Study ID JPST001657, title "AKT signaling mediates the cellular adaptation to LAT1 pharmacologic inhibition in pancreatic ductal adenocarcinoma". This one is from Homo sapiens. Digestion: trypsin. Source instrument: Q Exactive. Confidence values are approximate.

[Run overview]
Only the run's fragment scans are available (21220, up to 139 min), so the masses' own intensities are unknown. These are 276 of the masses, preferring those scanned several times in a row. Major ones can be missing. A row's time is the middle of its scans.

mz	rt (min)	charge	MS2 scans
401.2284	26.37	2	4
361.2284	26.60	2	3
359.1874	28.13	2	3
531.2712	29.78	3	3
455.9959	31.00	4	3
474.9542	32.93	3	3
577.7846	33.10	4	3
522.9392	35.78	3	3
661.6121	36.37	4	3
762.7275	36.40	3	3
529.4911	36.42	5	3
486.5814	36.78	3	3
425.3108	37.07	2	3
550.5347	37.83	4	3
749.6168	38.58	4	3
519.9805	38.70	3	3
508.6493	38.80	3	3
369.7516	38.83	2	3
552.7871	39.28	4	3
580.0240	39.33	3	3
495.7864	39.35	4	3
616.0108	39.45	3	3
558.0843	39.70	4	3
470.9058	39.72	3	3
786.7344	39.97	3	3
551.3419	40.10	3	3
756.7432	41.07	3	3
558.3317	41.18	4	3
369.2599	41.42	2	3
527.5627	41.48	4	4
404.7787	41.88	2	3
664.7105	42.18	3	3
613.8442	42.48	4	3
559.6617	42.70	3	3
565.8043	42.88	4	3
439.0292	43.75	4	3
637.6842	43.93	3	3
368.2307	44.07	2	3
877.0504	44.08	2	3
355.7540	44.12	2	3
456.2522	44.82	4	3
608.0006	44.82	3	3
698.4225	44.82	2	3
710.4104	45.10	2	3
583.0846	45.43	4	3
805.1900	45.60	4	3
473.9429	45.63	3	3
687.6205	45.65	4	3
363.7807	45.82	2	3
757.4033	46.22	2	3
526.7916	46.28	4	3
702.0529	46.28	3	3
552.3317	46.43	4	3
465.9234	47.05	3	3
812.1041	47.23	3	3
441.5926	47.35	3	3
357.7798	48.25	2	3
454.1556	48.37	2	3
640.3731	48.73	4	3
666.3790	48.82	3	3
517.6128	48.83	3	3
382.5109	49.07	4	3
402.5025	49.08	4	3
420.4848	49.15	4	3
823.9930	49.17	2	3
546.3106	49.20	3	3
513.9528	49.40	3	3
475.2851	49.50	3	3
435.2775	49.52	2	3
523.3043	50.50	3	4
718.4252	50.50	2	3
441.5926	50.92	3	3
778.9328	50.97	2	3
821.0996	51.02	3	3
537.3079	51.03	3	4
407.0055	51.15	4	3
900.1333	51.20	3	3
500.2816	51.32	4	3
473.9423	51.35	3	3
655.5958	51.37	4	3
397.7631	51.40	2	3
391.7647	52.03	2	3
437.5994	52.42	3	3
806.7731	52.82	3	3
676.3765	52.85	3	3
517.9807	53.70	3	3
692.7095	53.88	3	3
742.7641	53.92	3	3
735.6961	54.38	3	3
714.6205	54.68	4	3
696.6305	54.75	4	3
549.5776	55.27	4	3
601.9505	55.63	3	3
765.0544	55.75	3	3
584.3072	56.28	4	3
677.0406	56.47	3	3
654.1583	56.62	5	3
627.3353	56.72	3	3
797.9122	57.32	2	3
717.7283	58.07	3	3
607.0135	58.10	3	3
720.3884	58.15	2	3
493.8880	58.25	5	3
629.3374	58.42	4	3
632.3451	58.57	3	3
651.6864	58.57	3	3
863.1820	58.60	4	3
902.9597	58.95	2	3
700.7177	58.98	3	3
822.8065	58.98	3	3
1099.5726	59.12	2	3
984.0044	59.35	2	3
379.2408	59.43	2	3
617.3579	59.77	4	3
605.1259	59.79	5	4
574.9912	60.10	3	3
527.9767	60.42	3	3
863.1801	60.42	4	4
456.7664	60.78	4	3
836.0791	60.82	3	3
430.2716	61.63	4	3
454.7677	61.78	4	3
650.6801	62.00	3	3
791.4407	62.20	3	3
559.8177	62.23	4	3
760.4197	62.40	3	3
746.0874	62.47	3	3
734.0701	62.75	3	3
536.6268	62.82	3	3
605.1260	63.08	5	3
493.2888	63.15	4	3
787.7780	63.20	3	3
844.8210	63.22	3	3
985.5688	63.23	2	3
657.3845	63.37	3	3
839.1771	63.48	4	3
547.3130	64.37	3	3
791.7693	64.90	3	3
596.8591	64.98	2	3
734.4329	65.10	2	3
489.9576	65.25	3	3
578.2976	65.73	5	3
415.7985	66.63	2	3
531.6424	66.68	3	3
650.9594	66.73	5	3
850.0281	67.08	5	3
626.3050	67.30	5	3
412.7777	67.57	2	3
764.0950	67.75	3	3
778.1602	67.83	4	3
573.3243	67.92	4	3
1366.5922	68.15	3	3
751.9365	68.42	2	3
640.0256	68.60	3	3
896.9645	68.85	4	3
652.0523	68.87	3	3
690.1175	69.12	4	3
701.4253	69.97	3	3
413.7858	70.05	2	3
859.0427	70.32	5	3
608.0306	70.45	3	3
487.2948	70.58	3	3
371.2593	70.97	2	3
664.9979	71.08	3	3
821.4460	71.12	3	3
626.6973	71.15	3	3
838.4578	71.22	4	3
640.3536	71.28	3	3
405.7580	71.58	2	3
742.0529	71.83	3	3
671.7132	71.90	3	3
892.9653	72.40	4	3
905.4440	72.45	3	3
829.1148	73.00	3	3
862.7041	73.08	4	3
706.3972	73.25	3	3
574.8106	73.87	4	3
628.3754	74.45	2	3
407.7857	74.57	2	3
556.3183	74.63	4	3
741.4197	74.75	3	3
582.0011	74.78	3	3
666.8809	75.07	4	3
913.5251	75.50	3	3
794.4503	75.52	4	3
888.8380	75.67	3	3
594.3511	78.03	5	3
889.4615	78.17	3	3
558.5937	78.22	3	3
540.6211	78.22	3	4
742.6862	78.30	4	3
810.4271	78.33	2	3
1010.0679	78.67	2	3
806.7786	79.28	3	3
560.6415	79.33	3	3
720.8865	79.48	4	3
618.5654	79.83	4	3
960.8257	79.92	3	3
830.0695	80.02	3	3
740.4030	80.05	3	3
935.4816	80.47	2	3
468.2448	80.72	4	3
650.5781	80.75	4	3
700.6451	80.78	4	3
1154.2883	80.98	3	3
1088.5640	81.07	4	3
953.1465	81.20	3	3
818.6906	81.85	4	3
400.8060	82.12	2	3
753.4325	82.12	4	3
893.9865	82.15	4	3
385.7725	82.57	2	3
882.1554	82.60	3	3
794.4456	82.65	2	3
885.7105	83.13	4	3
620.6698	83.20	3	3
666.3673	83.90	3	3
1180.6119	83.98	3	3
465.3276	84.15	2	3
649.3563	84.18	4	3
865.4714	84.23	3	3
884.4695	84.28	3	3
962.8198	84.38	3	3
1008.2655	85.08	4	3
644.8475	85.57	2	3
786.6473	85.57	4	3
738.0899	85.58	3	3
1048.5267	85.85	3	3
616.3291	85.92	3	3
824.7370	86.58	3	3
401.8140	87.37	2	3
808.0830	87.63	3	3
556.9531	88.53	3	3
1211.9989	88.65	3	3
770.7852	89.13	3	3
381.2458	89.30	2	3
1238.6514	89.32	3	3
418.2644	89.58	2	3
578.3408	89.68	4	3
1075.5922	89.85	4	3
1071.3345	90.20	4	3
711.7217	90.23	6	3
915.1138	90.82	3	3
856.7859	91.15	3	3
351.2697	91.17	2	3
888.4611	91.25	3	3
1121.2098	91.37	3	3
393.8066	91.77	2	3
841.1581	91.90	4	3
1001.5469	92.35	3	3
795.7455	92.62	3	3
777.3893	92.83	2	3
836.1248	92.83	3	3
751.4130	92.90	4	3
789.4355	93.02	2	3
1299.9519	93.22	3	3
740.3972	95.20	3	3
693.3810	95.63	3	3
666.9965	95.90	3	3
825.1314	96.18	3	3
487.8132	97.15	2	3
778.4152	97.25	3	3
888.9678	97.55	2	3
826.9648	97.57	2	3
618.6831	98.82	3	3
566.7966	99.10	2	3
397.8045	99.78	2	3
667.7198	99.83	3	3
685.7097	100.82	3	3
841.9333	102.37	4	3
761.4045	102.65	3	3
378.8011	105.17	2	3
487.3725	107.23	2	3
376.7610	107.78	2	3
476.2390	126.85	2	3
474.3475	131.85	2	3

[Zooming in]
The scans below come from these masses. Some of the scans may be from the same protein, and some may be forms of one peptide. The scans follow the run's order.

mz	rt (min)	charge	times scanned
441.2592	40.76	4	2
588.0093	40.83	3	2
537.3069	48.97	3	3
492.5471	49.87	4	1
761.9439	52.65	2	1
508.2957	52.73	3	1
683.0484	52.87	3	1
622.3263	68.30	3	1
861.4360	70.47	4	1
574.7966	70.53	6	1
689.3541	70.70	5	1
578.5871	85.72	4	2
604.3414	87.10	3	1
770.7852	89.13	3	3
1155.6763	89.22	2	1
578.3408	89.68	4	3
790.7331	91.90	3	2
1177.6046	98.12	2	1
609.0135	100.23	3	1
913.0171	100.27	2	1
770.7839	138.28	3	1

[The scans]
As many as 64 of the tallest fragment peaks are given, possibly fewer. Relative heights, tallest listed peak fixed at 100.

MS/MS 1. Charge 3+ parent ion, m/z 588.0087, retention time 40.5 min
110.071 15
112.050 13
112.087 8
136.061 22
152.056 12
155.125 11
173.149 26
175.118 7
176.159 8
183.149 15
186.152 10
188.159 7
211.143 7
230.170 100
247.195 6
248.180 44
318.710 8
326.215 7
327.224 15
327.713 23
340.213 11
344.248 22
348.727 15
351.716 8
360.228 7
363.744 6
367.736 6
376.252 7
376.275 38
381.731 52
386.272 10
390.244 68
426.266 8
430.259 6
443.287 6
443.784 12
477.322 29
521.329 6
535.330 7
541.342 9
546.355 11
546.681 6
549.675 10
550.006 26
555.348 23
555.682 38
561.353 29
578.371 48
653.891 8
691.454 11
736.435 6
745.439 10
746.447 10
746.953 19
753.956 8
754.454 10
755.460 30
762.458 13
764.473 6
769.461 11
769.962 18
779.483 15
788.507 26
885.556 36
Peak identities:
Imm-R-NH3: 112.087
tag ion: 230.170
b4-NH3++: 340.213
b4++: 348.727
y1: 376.275
b1: 386.272
b5-H3PO4++: 390.244
b2-NH3: 426.266
y2: 477.322
precursor-H3PO4+++: 555.348
precursor-H3PO4+++ M+1: 555.682
y3: 578.371
y4: 691.454
b5-H3PO4: 779.483
y5: 788.507
y6: 885.556
Top candidate: (tmt)-RGPRT(ph)PPITTK(tmt) (prob. 0.99)

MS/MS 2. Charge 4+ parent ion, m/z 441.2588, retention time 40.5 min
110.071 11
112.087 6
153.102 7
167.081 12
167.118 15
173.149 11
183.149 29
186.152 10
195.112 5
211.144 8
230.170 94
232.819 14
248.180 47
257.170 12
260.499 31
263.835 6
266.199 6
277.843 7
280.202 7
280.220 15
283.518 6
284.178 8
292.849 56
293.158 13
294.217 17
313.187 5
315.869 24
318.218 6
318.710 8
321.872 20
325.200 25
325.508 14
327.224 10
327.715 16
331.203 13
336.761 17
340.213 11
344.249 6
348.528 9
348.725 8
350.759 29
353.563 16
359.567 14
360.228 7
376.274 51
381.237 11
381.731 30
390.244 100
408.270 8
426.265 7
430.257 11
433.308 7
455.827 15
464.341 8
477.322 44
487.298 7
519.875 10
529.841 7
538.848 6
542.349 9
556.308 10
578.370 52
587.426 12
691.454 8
The same neutral mass as scan 1, in a different charge state and at about the same time. Shared peaks include that scan's b4++, y1, y2, y3 and y4.
Peak identities:
Imm-R-NH3: 112.087
tag ion: 230.170
b4+++: 232.819
b5+++: 293.158
b6+++: 325.508
b4-NH3++: 340.213
b4++: 348.725
y1: 376.274
b5-H3PO4++: 390.244
b2-NH3: 426.265
y2: 477.322
b7-H3PO4++: 487.298
y3: 578.370
y4: 691.454
Top candidate: (tmt)-RGPRT(ph)PPITTK(tmt) (prob. 0.99)

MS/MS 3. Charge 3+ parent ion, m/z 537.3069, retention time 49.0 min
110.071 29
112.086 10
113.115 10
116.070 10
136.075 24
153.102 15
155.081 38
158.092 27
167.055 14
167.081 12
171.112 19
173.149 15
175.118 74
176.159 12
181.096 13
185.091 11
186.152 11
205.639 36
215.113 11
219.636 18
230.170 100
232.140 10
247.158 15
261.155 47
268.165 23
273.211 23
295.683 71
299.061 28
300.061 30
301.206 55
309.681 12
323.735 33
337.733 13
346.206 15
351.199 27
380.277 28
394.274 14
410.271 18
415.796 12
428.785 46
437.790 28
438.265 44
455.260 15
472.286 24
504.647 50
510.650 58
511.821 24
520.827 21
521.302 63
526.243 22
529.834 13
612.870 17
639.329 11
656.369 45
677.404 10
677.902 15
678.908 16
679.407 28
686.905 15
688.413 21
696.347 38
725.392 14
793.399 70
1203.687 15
Peak identities:
Imm-R-NH3: 112.086
y1-NH3: 158.092
y1: 175.118
tag ion: 230.170
b2++: 337.733
b3++: 394.274
b4-H3PO4++: 428.785
y4-NH3: 455.260
y4: 472.286
precursor-H3PO4+++: 504.647
b6-H3PO4++: 520.827
b8-H3PO4++: 612.870
y6: 656.369
y7-H3PO4: 725.392
Top candidate: (tmt)-SK(tmt)LS(ph)PSPSLR (prob. 0.99)

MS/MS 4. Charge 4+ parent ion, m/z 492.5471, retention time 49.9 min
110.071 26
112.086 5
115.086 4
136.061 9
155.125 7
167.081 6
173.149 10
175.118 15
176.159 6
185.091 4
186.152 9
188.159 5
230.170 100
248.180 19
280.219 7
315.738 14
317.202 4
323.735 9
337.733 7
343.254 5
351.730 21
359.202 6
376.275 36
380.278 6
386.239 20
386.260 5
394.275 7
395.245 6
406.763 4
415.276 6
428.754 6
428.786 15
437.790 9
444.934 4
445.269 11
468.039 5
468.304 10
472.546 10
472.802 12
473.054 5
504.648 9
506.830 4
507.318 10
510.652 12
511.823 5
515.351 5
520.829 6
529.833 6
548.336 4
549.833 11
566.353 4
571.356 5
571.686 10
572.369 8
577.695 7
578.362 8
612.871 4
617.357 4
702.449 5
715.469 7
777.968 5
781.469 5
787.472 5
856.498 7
Peak identities:
Imm-R-NH3: 112.086
tag ion: 230.170
b1: 317.202
b2++: 337.733
y1: 376.275
b3++: 394.275
y5-NH3++: 406.763
y5++: 415.276
b4-H3PO4++: 428.786
y7++: 507.318
y2-NH3: 515.351
b6-H3PO4++: 520.829
b8-H3PO4++: 612.871
y4-NH3: 715.469
Top candidate: (tmt)-SK(tmt)LS(ph)PSPSLRK(tmt) (prob. 0.95)

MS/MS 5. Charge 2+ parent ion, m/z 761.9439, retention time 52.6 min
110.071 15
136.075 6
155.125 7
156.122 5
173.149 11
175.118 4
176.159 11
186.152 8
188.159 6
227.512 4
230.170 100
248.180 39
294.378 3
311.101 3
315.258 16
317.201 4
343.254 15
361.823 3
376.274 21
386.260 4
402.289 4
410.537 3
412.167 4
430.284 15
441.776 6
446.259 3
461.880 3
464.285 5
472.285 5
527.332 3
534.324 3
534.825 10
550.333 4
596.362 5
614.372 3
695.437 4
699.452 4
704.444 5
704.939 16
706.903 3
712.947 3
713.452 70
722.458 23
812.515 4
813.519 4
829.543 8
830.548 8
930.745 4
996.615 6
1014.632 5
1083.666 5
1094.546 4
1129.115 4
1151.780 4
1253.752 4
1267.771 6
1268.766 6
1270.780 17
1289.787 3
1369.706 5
Peak identities:
tag ion: 230.170
a1: 315.258
b1: 343.254
y1: 376.274
a2: 402.289
b2: 430.284
b3: 527.332
b4-H3PO4: 596.362
precursor-H3PO4++: 712.947
y5-NH3: 812.515
y5: 829.543
y5 M+1: 830.548
Top candidate: (tmt)-LSPS(ph)PSLRK(tmt) (prob. 0.95)

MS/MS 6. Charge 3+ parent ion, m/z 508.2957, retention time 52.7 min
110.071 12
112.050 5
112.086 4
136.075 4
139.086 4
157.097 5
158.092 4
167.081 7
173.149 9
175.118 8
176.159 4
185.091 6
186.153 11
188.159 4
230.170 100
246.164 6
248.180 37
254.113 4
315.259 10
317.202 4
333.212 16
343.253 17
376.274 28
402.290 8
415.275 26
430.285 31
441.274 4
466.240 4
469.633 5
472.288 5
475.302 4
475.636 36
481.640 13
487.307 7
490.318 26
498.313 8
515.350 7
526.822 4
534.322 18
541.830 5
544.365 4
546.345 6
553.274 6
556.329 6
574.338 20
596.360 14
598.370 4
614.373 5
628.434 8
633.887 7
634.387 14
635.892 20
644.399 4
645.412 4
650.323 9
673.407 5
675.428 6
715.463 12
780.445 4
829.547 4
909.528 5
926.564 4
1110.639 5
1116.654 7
Same neutral mass as scan 5, at another charge and at about the same time. The peaks in common include scan 5's b1, b2, y1 and y5.
Peak identities:
Imm-R-NH3: 112.086
tag ion: 230.170
a1: 315.259
b1: 343.253
y1: 376.274
a2: 402.290
y5++: 415.275
b2: 430.285
precursor-H3PO4+++: 475.636
y7-H3PO4++: 498.313
y2-NH3: 515.350
y8-H3PO4++: 541.830
b4-H3PO4: 596.360
y3-NH3: 628.434
y4-NH3: 715.463
b6-H3PO4: 780.445
y5: 829.547
Top candidate: (tmt)-LSPS(ph)PSLRK(tmt) (prob. 0.99)

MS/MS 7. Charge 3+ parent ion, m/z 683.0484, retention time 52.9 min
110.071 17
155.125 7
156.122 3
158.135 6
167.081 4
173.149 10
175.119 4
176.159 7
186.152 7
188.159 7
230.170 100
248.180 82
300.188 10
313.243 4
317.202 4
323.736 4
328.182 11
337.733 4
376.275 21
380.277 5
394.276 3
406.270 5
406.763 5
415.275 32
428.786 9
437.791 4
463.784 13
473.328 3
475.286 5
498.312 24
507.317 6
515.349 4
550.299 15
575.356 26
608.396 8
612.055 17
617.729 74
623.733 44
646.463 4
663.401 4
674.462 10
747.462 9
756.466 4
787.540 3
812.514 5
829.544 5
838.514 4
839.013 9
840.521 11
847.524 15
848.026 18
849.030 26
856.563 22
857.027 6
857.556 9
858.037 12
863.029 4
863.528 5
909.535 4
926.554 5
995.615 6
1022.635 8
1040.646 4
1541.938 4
Compared with scan 4, the neutral mass is about 79.96 Da heavier. Recurring here: that scan's b1, b2++, b3++, y1 and y5++.
Peak identities:
tag ion: 230.170
b1: 317.202
b2++: 337.733
y1: 376.275
b3++: 394.276
y5-H2O++: 406.270
y5-NH3++: 406.763
y5++: 415.275
b4-H3PO4++: 428.786
y7-H3PO4++: 498.312
y2-NH3: 515.349
a2: 646.463
b2: 674.462
b3: 787.540
y5-NH3: 812.514
y5: 829.544
b4-H3PO4: 856.563
y7-H3PO4: 995.615
Top candidate: (tmt)-SK(tmt)LS(ph)PS(ph)PSLRK(tmt) (prob. 0.95)

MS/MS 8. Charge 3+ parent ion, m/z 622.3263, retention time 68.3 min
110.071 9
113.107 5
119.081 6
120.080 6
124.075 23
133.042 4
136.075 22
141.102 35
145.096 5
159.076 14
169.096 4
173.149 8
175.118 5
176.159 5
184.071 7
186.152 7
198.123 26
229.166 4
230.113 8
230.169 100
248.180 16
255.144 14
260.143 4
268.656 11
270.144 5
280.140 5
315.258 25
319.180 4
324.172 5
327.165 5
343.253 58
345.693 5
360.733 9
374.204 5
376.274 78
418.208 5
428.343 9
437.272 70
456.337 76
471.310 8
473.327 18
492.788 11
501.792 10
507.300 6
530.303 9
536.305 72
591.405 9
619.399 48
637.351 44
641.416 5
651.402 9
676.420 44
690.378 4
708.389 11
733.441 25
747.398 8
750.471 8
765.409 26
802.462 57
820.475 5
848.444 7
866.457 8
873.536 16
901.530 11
Peak identities:
Imm-C(cam): 133.042
Imm-Y: 136.075
internal TG: 159.076
internal TGA: 230.113
tag ion: 230.169
y2-NH3++: 260.143
y2++: 268.656
a1: 315.258
y3++: 319.180
b1: 343.253
y4-H2O++: 345.693
y5-H2O++: 374.204
y1: 376.274
a2: 428.343
b2: 456.337
y2: 536.305
a3: 591.405
b3: 619.399
y3: 637.351
b4: 676.420
y4-H2O: 690.378
y4: 708.389
b5: 733.441
y5-H2O: 747.398
y5: 765.409
b6-H3PO4: 802.462
y6-H2O: 848.444
y6: 866.457
b7-H3PO4: 901.530
Top candidate: (tmt)-IIYGGS(ph)VTGATC(cam)K(tmt) (prob. 0.75) or (tmt)-IIYGGSVT(ph)GATC(cam)K(tmt) (prob. 0.25)
Positional isomers that this scan does not fully resolve.

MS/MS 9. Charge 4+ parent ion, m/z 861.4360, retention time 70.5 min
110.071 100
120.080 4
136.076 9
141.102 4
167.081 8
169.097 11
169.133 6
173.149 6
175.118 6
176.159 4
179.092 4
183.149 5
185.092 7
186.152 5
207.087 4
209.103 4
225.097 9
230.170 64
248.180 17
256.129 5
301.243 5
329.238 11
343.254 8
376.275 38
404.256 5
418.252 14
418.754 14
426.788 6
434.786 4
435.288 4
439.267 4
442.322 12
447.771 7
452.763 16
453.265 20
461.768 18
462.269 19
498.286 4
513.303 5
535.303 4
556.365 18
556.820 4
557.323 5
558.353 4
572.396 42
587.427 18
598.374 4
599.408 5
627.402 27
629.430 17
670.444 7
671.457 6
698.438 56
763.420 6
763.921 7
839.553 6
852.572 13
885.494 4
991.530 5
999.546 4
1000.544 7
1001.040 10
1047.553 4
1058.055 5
Peak identities:
Imm-H: 110.071
Imm-F: 120.080
Imm-Y: 136.076
internal HS-H2O: 207.087
internal AH: 209.103
internal HS: 225.097
tag ion: 230.170
a1: 301.243
b1: 329.238
y1: 376.275
b6++: 418.252
b6++ M+1: 418.754
y5-H3PO4++: 434.786
y5-H3PO4++ M+1: 435.288
b2: 442.322
b7-H2O++: 452.763
b7-H2O++ M+1: 453.265
b7++: 461.768
b7++ M+1: 462.269
b8++: 535.303
b3: 556.365
y7-H3PO4++: 556.820
y7-H3PO4++ M+1: 557.323
a4: 599.408
b4: 627.402
y3: 629.430
a5: 670.444
b5: 698.438
y16-H3PO4++: 999.546
Top candidate: (tmt)-VINAAHSFYNGTTTLPISDEDRT(ph)PRK(tmt) at M+1 (prob. 0.90)

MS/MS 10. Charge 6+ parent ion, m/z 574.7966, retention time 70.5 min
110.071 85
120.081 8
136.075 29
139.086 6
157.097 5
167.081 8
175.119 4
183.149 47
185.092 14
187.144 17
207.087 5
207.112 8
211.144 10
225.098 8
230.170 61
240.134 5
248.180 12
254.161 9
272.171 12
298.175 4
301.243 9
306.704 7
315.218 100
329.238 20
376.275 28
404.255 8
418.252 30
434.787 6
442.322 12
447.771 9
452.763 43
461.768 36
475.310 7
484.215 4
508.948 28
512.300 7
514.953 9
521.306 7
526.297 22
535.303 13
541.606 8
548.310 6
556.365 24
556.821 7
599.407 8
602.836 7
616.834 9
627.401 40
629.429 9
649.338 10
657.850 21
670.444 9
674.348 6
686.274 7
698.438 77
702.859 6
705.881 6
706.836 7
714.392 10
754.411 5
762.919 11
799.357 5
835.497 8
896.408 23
Peak identities:
Imm-H: 110.071
Imm-F: 120.081
Imm-Y: 136.075
internal LP-CO: 183.149
internal HS-H2O: 207.087
internal LP: 211.144
internal HS: 225.098
tag ion: 230.170
internal PR: 254.161
internal PIS: 298.175
a1: 301.243
y3-NH3++: 306.704
y3++: 315.218
b1: 329.238
y1: 376.275
b6++: 418.252
y5-H3PO4++: 434.787
b2: 442.322
b7-H2O++: 452.763
b7++: 461.768
b8-H2O++: 526.297
b8++: 535.303
y11+++: 541.606
b3: 556.365
y7-H3PO4++: 556.821
a4: 599.407
b9++: 616.834
b4: 627.401
y3: 629.429
y9-H3PO4++: 657.850
a5: 670.444
b10++: 674.348
b5: 698.438
b11++: 702.859
y9++: 706.836
y10-H3PO4++: 714.392
y11-H3PO4++: 762.919
b6: 835.497
Top candidate: (tmt)-VINAAHSFYN(deam)GTTTLPISDEDRT(ph)PRK(tmt) at M+1 (prob. 0.90)

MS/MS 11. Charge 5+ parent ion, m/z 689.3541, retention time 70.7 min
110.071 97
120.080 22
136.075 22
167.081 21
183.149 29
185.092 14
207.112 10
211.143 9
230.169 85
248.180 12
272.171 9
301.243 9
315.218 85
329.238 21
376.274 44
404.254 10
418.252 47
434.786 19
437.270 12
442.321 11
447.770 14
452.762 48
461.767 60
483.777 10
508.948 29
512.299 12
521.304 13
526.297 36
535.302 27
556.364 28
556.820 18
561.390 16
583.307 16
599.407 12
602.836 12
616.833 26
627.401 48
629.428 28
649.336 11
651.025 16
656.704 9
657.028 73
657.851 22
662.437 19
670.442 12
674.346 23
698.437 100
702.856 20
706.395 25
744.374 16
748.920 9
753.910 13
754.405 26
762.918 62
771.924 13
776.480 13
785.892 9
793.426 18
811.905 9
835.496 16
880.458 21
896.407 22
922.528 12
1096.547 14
Peak identities:
Imm-H: 110.071
Imm-F: 120.080
Imm-Y: 136.075
internal LP-CO: 183.149
internal LP: 211.143
tag ion: 230.169
a1: 301.243
y3++: 315.218
b1: 329.238
y1: 376.274
b6++: 418.252
y5-H3PO4++: 434.786
b2: 442.321
b7-H2O++: 452.762
b7++: 461.767
y5++: 483.777
b8-H2O++: 526.297
b8++: 535.302
b3: 556.364
y7-H3PO4++: 556.820
a4: 599.407
b9++: 616.833
b4: 627.401
y3: 629.428
y9-H3PO4++: 657.851
a5: 670.442
b10++: 674.346
b5: 698.437
b11++: 702.856
b12-H2O++: 744.374
y11-H3PO4++: 762.918
y11++: 811.905
b6: 835.496
b7: 922.528
Top candidate: (tmt)-VINAAHSFYN(deam)GTTTLPISDEDRT(ph)PRK(tmt) (prob. 0.90)

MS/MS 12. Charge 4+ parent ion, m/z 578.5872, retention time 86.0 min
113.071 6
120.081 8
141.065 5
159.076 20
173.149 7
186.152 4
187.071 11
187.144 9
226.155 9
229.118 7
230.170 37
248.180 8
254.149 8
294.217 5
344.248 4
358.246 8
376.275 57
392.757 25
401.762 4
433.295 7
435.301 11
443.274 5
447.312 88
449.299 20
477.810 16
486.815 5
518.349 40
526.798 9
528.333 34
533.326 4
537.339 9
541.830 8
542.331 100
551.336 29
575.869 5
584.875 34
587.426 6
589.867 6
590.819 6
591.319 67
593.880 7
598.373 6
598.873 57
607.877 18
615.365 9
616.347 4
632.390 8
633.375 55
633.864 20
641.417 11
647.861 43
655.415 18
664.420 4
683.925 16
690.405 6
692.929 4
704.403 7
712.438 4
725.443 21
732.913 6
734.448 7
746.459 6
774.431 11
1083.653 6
Peak identities:
internal GT-H2O: 141.065
internal GT: 159.076
internal GE: 187.071
tag ion: 230.170
b1++: 294.217
b2++: 358.246
y1: 376.275
b3-H3PO4++: 392.757
y7-H2O++: 443.274
y2: 447.312
b4-H3PO4++: 449.299
b5-H3PO4++: 477.810
y3: 518.349
b5++: 526.798
b6-H3PO4++: 542.331
b1: 587.426
b6++: 591.319
b7-H3PO4++: 598.873
y4-NH3: 615.365
y4: 632.390
b7++: 647.861
b8-H3PO4++: 655.415
b9-H3PO4++: 683.925
b8++: 704.403
b9++: 732.913
b10-H3PO4++: 734.448
b10-H2O++: 774.431
b6-H3PO4: 1083.653
Top candidate: (tmt)-K(tmt)QS(ph)LGELIGTLNAAK(tmt) at M+1 (prob. 0.99)

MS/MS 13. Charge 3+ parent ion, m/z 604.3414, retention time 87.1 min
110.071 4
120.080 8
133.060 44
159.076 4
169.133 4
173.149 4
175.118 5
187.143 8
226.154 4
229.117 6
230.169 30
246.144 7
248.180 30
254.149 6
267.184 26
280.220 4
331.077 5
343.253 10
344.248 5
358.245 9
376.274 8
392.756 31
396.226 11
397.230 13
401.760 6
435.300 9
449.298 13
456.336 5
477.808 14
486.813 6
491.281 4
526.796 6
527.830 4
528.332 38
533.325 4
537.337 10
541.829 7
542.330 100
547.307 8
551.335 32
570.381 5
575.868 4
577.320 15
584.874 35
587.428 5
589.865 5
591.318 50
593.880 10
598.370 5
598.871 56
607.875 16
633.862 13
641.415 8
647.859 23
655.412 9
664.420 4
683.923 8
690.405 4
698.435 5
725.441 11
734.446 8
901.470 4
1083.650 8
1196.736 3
Peak identities:
y1: 133.060
internal GT: 159.076
y2-NH3: 229.117
tag ion: 230.169
y2: 246.144
b2++: 358.245
b3-H3PO4++: 392.756
b4-H3PO4++: 449.298
b5-H3PO4++: 477.808
b5++: 526.796
b6-H3PO4++: 542.330
b1: 587.428
b6++: 591.318
b7-H3PO4++: 598.871
b7++: 647.859
b8-H3PO4++: 655.412
b9-H3PO4++: 683.923
b10-H3PO4++: 734.446
b6-H3PO4: 1083.650
b7-H3PO4: 1196.736
Top candidate: (tmt)-K(tmt)QS(ph)LGELIGTLN (prob. 0.99)

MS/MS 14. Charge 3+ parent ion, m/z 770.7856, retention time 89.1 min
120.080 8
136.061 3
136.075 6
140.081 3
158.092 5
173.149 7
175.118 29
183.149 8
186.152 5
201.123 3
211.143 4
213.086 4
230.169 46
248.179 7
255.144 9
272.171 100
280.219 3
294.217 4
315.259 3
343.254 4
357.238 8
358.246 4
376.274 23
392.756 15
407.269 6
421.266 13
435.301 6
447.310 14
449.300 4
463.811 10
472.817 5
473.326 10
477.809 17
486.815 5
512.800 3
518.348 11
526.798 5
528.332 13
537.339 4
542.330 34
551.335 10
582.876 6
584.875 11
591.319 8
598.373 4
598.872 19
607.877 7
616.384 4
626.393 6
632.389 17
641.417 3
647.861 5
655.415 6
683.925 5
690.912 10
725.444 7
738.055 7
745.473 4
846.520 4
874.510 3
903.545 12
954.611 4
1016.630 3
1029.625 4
Compared with scan 13, this peptide measures about 499.33 Da heavier. Recurring here: scan 13's b2++, b5++, b6++ and b7++. Moved by the same mass: that scan's y1 to 632.389 (y4 here), y2 to 745.473 (y5 here).
Peak identities:
tag ion: 230.169
b1++: 294.217
b2++: 358.246
y1: 376.274
b3-H3PO4++: 392.756
y2: 447.310
b4-H3PO4++: 449.300
b5-H3PO4++: 477.809
y3: 518.348
b5++: 526.798
b6-H3PO4++: 542.330
b6++: 591.319
b7-H3PO4++: 598.872
y4: 632.389
b7++: 647.861
b8-H3PO4++: 655.415
b9-H3PO4++: 683.925
y5: 745.473
y6: 846.520
y7: 903.545
b5-H3PO4: 954.611
y8: 1016.630
Top candidate: (tmt)-K(tmt)QS(ph)LGELIGTLNAAK(tmt) (prob. 0.99)

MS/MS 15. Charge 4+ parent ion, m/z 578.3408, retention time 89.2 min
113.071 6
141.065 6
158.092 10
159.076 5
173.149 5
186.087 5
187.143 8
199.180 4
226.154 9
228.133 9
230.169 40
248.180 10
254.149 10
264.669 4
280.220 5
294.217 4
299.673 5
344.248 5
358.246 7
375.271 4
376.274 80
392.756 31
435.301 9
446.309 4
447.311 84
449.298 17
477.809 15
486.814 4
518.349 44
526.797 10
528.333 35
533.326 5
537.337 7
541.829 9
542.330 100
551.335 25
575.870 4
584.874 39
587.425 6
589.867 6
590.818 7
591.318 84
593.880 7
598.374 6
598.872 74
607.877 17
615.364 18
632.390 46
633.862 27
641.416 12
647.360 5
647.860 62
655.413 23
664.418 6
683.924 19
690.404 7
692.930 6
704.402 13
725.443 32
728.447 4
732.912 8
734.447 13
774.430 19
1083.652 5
Same neutral mass as scan 14, in a different charge state and at about the same time. Shared peaks include scan 14's b2++, b5++, b6++, b7++, y1, y2, y3 and y4.
Peak identities:
internal GT-H2O: 141.065
internal NA-CO: 158.092
internal GT: 159.076
internal NA: 186.087
internal LN: 228.133
tag ion: 230.169
b1++: 294.217
b2++: 358.246
y1: 376.274
b3-H3PO4++: 392.756
y2: 447.311
b4-H3PO4++: 449.298
b5-H3PO4++: 477.809
y3: 518.349
b5++: 526.797
b6-H3PO4++: 542.330
b1: 587.425
b6++: 591.318
b7-H3PO4++: 598.872
y4-NH3: 615.364
y4: 632.390
b7++: 647.860
b8-H3PO4++: 655.413
b9-H3PO4++: 683.924
b8++: 704.402
y5-NH3: 728.447
b9++: 732.912
b10-H3PO4++: 734.447
b10-H2O++: 774.430
b6-H3PO4: 1083.652
Top candidate: (tmt)-K(tmt)QS(ph)LGELIGTLNAAK(tmt) (prob. 0.99)

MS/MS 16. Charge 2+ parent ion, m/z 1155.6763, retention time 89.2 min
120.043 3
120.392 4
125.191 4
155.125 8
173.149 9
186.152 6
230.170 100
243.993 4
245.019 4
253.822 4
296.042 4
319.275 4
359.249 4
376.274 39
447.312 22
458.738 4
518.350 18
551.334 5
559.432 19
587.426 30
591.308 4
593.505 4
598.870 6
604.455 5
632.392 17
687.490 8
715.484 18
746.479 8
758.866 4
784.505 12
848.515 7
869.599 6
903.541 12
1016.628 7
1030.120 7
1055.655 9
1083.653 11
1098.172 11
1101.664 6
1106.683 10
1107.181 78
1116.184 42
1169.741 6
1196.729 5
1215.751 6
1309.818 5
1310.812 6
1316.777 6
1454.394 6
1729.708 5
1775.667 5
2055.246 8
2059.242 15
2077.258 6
Same neutral mass as scan 14, at another charge and at about the same time. The peaks in common include scan 14's y1, y2, y3, y4, y7 and y8.
Peak identities:
tag ion: 230.170
y1-NH3: 359.249
y1: 376.274
y2: 447.312
y3: 518.350
a1: 559.432
b1: 587.426
b7-H3PO4++: 598.870
y4: 632.392
a2: 687.490
b2: 715.484
b3-H3PO4: 784.505
y7: 903.541
y8: 1016.628
b6-H3PO4: 1083.653
precursor-H3PO4++: 1106.683
b7-H3PO4: 1196.729
b8-H3PO4: 1309.818
b8-H3PO4 M+1: 1310.812
Top candidate: (tmt)-K(tmt)QS(ph)LGELIGTLNAAK(tmt) (prob. 0.99)

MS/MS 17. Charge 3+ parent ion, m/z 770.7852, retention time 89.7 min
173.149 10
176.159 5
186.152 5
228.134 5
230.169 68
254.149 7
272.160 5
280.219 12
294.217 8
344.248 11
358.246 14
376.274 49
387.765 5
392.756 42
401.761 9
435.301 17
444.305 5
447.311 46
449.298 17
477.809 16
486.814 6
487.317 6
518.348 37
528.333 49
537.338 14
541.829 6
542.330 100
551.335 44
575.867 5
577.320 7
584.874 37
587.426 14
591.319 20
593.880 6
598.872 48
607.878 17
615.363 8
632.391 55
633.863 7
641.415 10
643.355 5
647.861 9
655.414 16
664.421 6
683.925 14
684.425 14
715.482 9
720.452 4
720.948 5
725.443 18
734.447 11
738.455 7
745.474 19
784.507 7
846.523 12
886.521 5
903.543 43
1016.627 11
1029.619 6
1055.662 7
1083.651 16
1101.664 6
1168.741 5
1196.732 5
The same neutral mass as scan 15, at another charge and at about the same time. The peaks in common include scan 15's b1++, b2++, b6++, b7++, y1, y2, y3 and y4.
Peak identities:
internal LN: 228.134
tag ion: 230.169
internal IGT-H2O: 254.149
internal IGT: 272.160
b1++: 294.217
b2++: 358.246
y1: 376.274
b3-H3PO4++: 392.756
y2: 447.311
b4-H3PO4++: 449.298
b5-H3PO4++: 477.809
y3: 518.348
b6-H3PO4++: 542.330
b1: 587.426
b6++: 591.319
b7-H3PO4++: 598.872
y4-NH3: 615.363
y4: 632.391
b7++: 647.861
b8-H3PO4++: 655.414
b9-H3PO4++: 683.925
b9-H3PO4++ M+1: 684.425
b2: 715.482
b10-H3PO4++: 734.447
y5: 745.474
b3-H3PO4: 784.507
y6: 846.523
y7-NH3: 886.521
y7: 903.543
y8: 1016.627
b6-H3PO4: 1083.651
b7-H3PO4: 1196.732
Top candidate: (tmt)-K(tmt)QS(ph)LGELIGTLNAAK(tmt) (prob. 0.99)

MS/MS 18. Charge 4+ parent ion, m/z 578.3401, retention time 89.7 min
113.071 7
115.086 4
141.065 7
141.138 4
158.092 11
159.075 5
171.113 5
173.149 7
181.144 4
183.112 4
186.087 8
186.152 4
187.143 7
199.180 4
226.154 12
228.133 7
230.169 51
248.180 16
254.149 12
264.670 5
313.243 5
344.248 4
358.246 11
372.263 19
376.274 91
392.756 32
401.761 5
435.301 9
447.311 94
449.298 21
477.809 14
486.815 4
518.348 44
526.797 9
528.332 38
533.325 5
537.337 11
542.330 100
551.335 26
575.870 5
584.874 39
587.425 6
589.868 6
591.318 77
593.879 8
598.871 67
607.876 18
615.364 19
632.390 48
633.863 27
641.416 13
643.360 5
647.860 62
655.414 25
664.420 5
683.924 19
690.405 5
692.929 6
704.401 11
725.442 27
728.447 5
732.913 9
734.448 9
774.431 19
Same neutral mass as scan 17, in a different charge state and at about the same time. Recurring here: scan 17's b1, b2++, b6++, b7++, y1, y2, y3 and y4.
Peak identities:
internal GT-H2O: 141.065
internal NA-CO: 158.092
internal GT: 159.075
internal LG: 171.113
internal NA: 186.087
internal LN: 228.133
tag ion: 230.169
b2++: 358.246
y1: 376.274
b3-H3PO4++: 392.756
y2: 447.311
b4-H3PO4++: 449.298
b5-H3PO4++: 477.809
y3: 518.348
b5++: 526.797
b6-H3PO4++: 542.330
b1: 587.425
b6++: 591.318
b7-H3PO4++: 598.871
y4-NH3: 615.364
y4: 632.390
b7++: 647.860
b8-H3PO4++: 655.414
b9-H3PO4++: 683.924
b8++: 704.401
y5-NH3: 728.447
b9++: 732.913
b10-H3PO4++: 734.448
b10-H2O++: 774.431
Top candidate: (tmt)-K(tmt)QS(ph)LGELIGTLNAAK(tmt) (prob. 0.99)

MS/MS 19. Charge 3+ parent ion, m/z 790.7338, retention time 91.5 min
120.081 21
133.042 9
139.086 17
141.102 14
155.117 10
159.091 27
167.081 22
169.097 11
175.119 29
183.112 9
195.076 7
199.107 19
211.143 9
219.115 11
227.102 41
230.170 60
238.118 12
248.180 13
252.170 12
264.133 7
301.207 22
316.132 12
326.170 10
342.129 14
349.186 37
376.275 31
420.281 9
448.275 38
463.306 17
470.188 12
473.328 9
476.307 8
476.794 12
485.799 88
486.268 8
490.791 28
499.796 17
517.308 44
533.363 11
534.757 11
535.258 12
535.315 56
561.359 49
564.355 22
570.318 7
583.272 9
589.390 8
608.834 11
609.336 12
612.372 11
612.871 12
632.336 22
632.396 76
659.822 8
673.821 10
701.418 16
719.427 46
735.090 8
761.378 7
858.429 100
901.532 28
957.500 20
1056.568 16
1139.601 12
Peak identities:
Imm-F: 120.081
internal PA-CO: 141.102
internal PA: 169.097
y1: 175.119
internal PE-CO: 199.107
internal PE: 227.102
tag ion: 230.170
b1: 301.207
internal PAM(ox): 316.132
internal VPE: 326.170
internal PED: 342.129
a2: 420.281
b2: 448.275
internal PEDQ: 470.188
y4: 517.308
a3: 533.363
b3: 561.359
internal PEDQL: 583.272
y5: 632.336
b4: 632.396
b5-H2O: 701.418
b5: 719.427
y6: 761.378
y7: 858.429
b7-H3PO4: 901.532
y8: 957.500
y9: 1056.568
y10-CH4SO: 1139.601
Top candidate: (tmt)-AFLASLS(ph)PAM(ox)VVPEDQLTR (prob. 0.99)

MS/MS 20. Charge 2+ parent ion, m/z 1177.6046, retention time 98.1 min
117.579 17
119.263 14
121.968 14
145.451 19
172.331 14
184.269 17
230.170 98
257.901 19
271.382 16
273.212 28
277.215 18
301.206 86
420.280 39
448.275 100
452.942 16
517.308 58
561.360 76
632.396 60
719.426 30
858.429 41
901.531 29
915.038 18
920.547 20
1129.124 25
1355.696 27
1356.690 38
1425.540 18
Against scan 19, the neutral mass is about 15.98 Da lighter. Recurring here: scan 19's b1, b2, b3, b4, b5, y4 and y7.
Peak identities:
tag ion: 230.170
a1: 273.212
b1: 301.206
a2: 420.280
b2: 448.275
y4: 517.308
b3: 561.360
b4: 632.396
b5: 719.426
y7: 858.429
b7-H3PO4: 901.531
y12: 1355.696
y12 M+1: 1356.690
Top candidate: (tmt)-AFLASLS(ph)PAMVVPEDQLTR (prob. 0.90)

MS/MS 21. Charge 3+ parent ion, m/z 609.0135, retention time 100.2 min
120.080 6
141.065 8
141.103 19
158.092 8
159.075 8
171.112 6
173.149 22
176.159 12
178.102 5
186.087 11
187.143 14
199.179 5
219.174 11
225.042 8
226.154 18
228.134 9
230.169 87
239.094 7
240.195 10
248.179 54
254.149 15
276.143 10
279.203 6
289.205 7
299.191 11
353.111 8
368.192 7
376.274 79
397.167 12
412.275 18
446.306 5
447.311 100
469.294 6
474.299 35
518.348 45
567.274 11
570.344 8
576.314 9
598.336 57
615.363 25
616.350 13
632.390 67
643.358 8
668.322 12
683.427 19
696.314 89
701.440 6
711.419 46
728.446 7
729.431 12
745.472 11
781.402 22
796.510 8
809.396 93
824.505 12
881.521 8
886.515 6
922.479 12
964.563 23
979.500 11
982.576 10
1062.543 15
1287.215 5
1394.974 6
Relative to scan 18, the neutral mass is about 485.31 Da lighter. The peaks in common include that scan's y1, y2, y3 and y4.
Peak identities:
internal GT-H2O: 141.065
internal NA-CO: 158.092
internal GT: 159.075
internal LG: 171.112
internal NA: 186.087
internal LN: 228.134
tag ion: 230.169
y1: 376.274
b1: 397.167
b2-H3PO4: 412.275
y2: 447.311
b3-H3PO4: 469.294
y3: 518.348
b3: 567.274
b4-H3PO4: 598.336
y4-NH3: 615.363
y4: 632.390
a4: 668.322
b4: 696.314
b5-H3PO4: 711.419
y5-NH3: 728.446
y5: 745.472
a5: 781.402
b5: 809.396
b6-H3PO4: 824.505
b7-H3PO4: 881.521
y7-NH3: 886.515
b6: 922.479
b7: 979.500
b8-H3PO4: 982.576
b8-H2O: 1062.543
Top candidate: (tmt)-S(ph)LGELIGTLNAAK(tmt) (prob. 0.99)

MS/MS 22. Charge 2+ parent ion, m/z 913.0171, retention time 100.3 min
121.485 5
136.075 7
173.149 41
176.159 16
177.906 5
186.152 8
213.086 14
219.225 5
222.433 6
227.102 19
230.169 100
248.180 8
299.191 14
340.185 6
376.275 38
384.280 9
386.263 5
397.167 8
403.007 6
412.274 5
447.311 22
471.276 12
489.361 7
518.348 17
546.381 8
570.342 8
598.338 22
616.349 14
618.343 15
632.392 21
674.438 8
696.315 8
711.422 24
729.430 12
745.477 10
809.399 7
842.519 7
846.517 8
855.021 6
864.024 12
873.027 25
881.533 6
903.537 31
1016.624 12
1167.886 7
The same neutral mass as scan 21, in a different charge state and at about the same time. Shared peaks include that scan's b1, b4, b5, y1, y2, y3, y4 and y5.
Peak identities:
tag ion: 230.169
y1: 376.275
b1: 397.167
b2-H3PO4: 412.274
y2: 447.311
y3: 518.348
b4-H3PO4: 598.338
y4: 632.392
b4: 696.315
b5-H3PO4: 711.422
y5: 745.477
b5: 809.399
y6: 846.517
precursor-H3PO4++: 864.024
b7-H3PO4: 881.533
y7: 903.537
y8: 1016.624
Top candidate: (tmt)-S(ph)LGELIGTLNAAK(tmt) (prob. 0.99)

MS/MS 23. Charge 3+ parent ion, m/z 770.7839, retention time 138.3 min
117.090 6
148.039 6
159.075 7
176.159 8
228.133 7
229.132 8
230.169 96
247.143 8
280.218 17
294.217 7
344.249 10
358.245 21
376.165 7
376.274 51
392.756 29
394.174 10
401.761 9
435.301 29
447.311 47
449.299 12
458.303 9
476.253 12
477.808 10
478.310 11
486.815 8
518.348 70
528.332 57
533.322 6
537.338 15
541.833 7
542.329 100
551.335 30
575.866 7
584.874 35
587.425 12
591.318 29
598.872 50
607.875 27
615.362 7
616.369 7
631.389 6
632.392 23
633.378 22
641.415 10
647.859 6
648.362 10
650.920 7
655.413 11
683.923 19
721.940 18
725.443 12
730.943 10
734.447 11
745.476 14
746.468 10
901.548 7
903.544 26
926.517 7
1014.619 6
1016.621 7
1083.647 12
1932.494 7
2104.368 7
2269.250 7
Same neutral mass as scan 18, at another charge, but 49 min later. Shared peaks include scan 18's b1, b2++, b6++, b7++, y1, y2, y3 and y4.
Peak identities:
internal GT: 159.075
internal LN: 228.133
tag ion: 230.169
b1++: 294.217
b2++: 358.245
y1: 376.274
b3-H3PO4++: 392.756
y2: 447.311
b4-H3PO4++: 449.299
b5-H3PO4++: 477.808
b5-H3PO4++ M+1: 478.310
y3: 518.348
b6-H3PO4++: 542.329
b1: 587.425
b6++: 591.318
b7-H3PO4++: 598.872
y4-NH3: 615.362
y4: 632.392
b7++: 647.859
b7++ M+1: 648.362
b8-H3PO4++: 655.413
b9-H3PO4++: 683.923
b10-H3PO4++: 734.447
y5: 745.476
y7: 903.544
y8: 1016.621
b6-H3PO4: 1083.647
Top candidate: (tmt)-K(tmt)QS(ph)LGELIGTLNAAK(tmt) (prob. 0.99)

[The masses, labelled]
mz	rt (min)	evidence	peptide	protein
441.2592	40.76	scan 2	(tmt)-RGPRT(ph)PPITTK(tmt)	ZC3H13
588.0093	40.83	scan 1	(tmt)-RGPRT(ph)PPITTK(tmt)	ZC3H13
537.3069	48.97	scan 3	(tmt)-SK(tmt)LS(ph)PSPSLR	ZC3H13
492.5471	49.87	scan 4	(tmt)-SK(tmt)LS(ph)PSPSLRK(tmt)	ZC3H13
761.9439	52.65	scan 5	(tmt)-LSPS(ph)PSLRK(tmt)	ZC3H13
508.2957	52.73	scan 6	(tmt)-LSPS(ph)PSLRK(tmt)	ZC3H13
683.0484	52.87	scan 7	(tmt)-SK(tmt)LS(ph)PS(ph)PSLRK(tmt)	ZC3H13
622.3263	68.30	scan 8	(tmt)-IIYGGS(ph)VTGATC(cam)K(tmt) (site uncertain)	TPI1
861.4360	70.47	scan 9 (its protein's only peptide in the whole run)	(tmt)-VINAAHSFYNGTTTLPISDEDRT(ph)PRK(tmt) at M+1	GMPS (rests on one peptide)
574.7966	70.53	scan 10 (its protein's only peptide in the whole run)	(tmt)-VINAAHSFYN(deam)GTTTLPISDEDRT(ph)PRK(tmt) at M+1	GMPS (rests on one peptide)
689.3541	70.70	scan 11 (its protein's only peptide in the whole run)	(tmt)-VINAAHSFYN(deam)GTTTLPISDEDRT(ph)PRK(tmt)	GMPS (rests on one peptide)
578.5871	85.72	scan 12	(tmt)-K(tmt)QS(ph)LGELIGTLNAAK(tmt) at M+1	TPI1
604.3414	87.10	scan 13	(tmt)-K(tmt)QS(ph)LGELIGTLN	TPI1
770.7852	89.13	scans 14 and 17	(tmt)-K(tmt)QS(ph)LGELIGTLNAAK(tmt)	TPI1
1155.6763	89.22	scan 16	(tmt)-K(tmt)QS(ph)LGELIGTLNAAK(tmt)	TPI1
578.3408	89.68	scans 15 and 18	(tmt)-K(tmt)QS(ph)LGELIGTLNAAK(tmt)	TPI1
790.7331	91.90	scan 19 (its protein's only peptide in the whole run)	(tmt)-AFLASLS(ph)PAM(ox)VVPEDQLTR	CDT1 (rests on one peptide)
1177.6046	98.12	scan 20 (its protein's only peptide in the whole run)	(tmt)-AFLASLS(ph)PAMVVPEDQLTR	CDT1 (rests on one peptide)
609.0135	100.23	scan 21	(tmt)-S(ph)LGELIGTLNAAK(tmt)	TPI1
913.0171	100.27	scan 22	(tmt)-S(ph)LGELIGTLNAAK(tmt)	TPI1
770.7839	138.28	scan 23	(tmt)-K(tmt)QS(ph)LGELIGTLNAAK(tmt)	TPI1

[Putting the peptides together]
- Scans 1, 2, 3, 4, 5, 6 and 7: 4 peptides of Zinc finger CCCH domain-containing protein 13 (ZC3H13, Q5T200). These scans cover residues 204-214 and 1029-1039 of its 1668 residues.
- Scans 8, 12, 13, 14, 15, 16, 17, 18, 21, 22 and 23: 4 peptides of Triosephosphate isomerase (TPI1, P60174). These scans cover residues 19-33 and 207-219 of its 249 residues.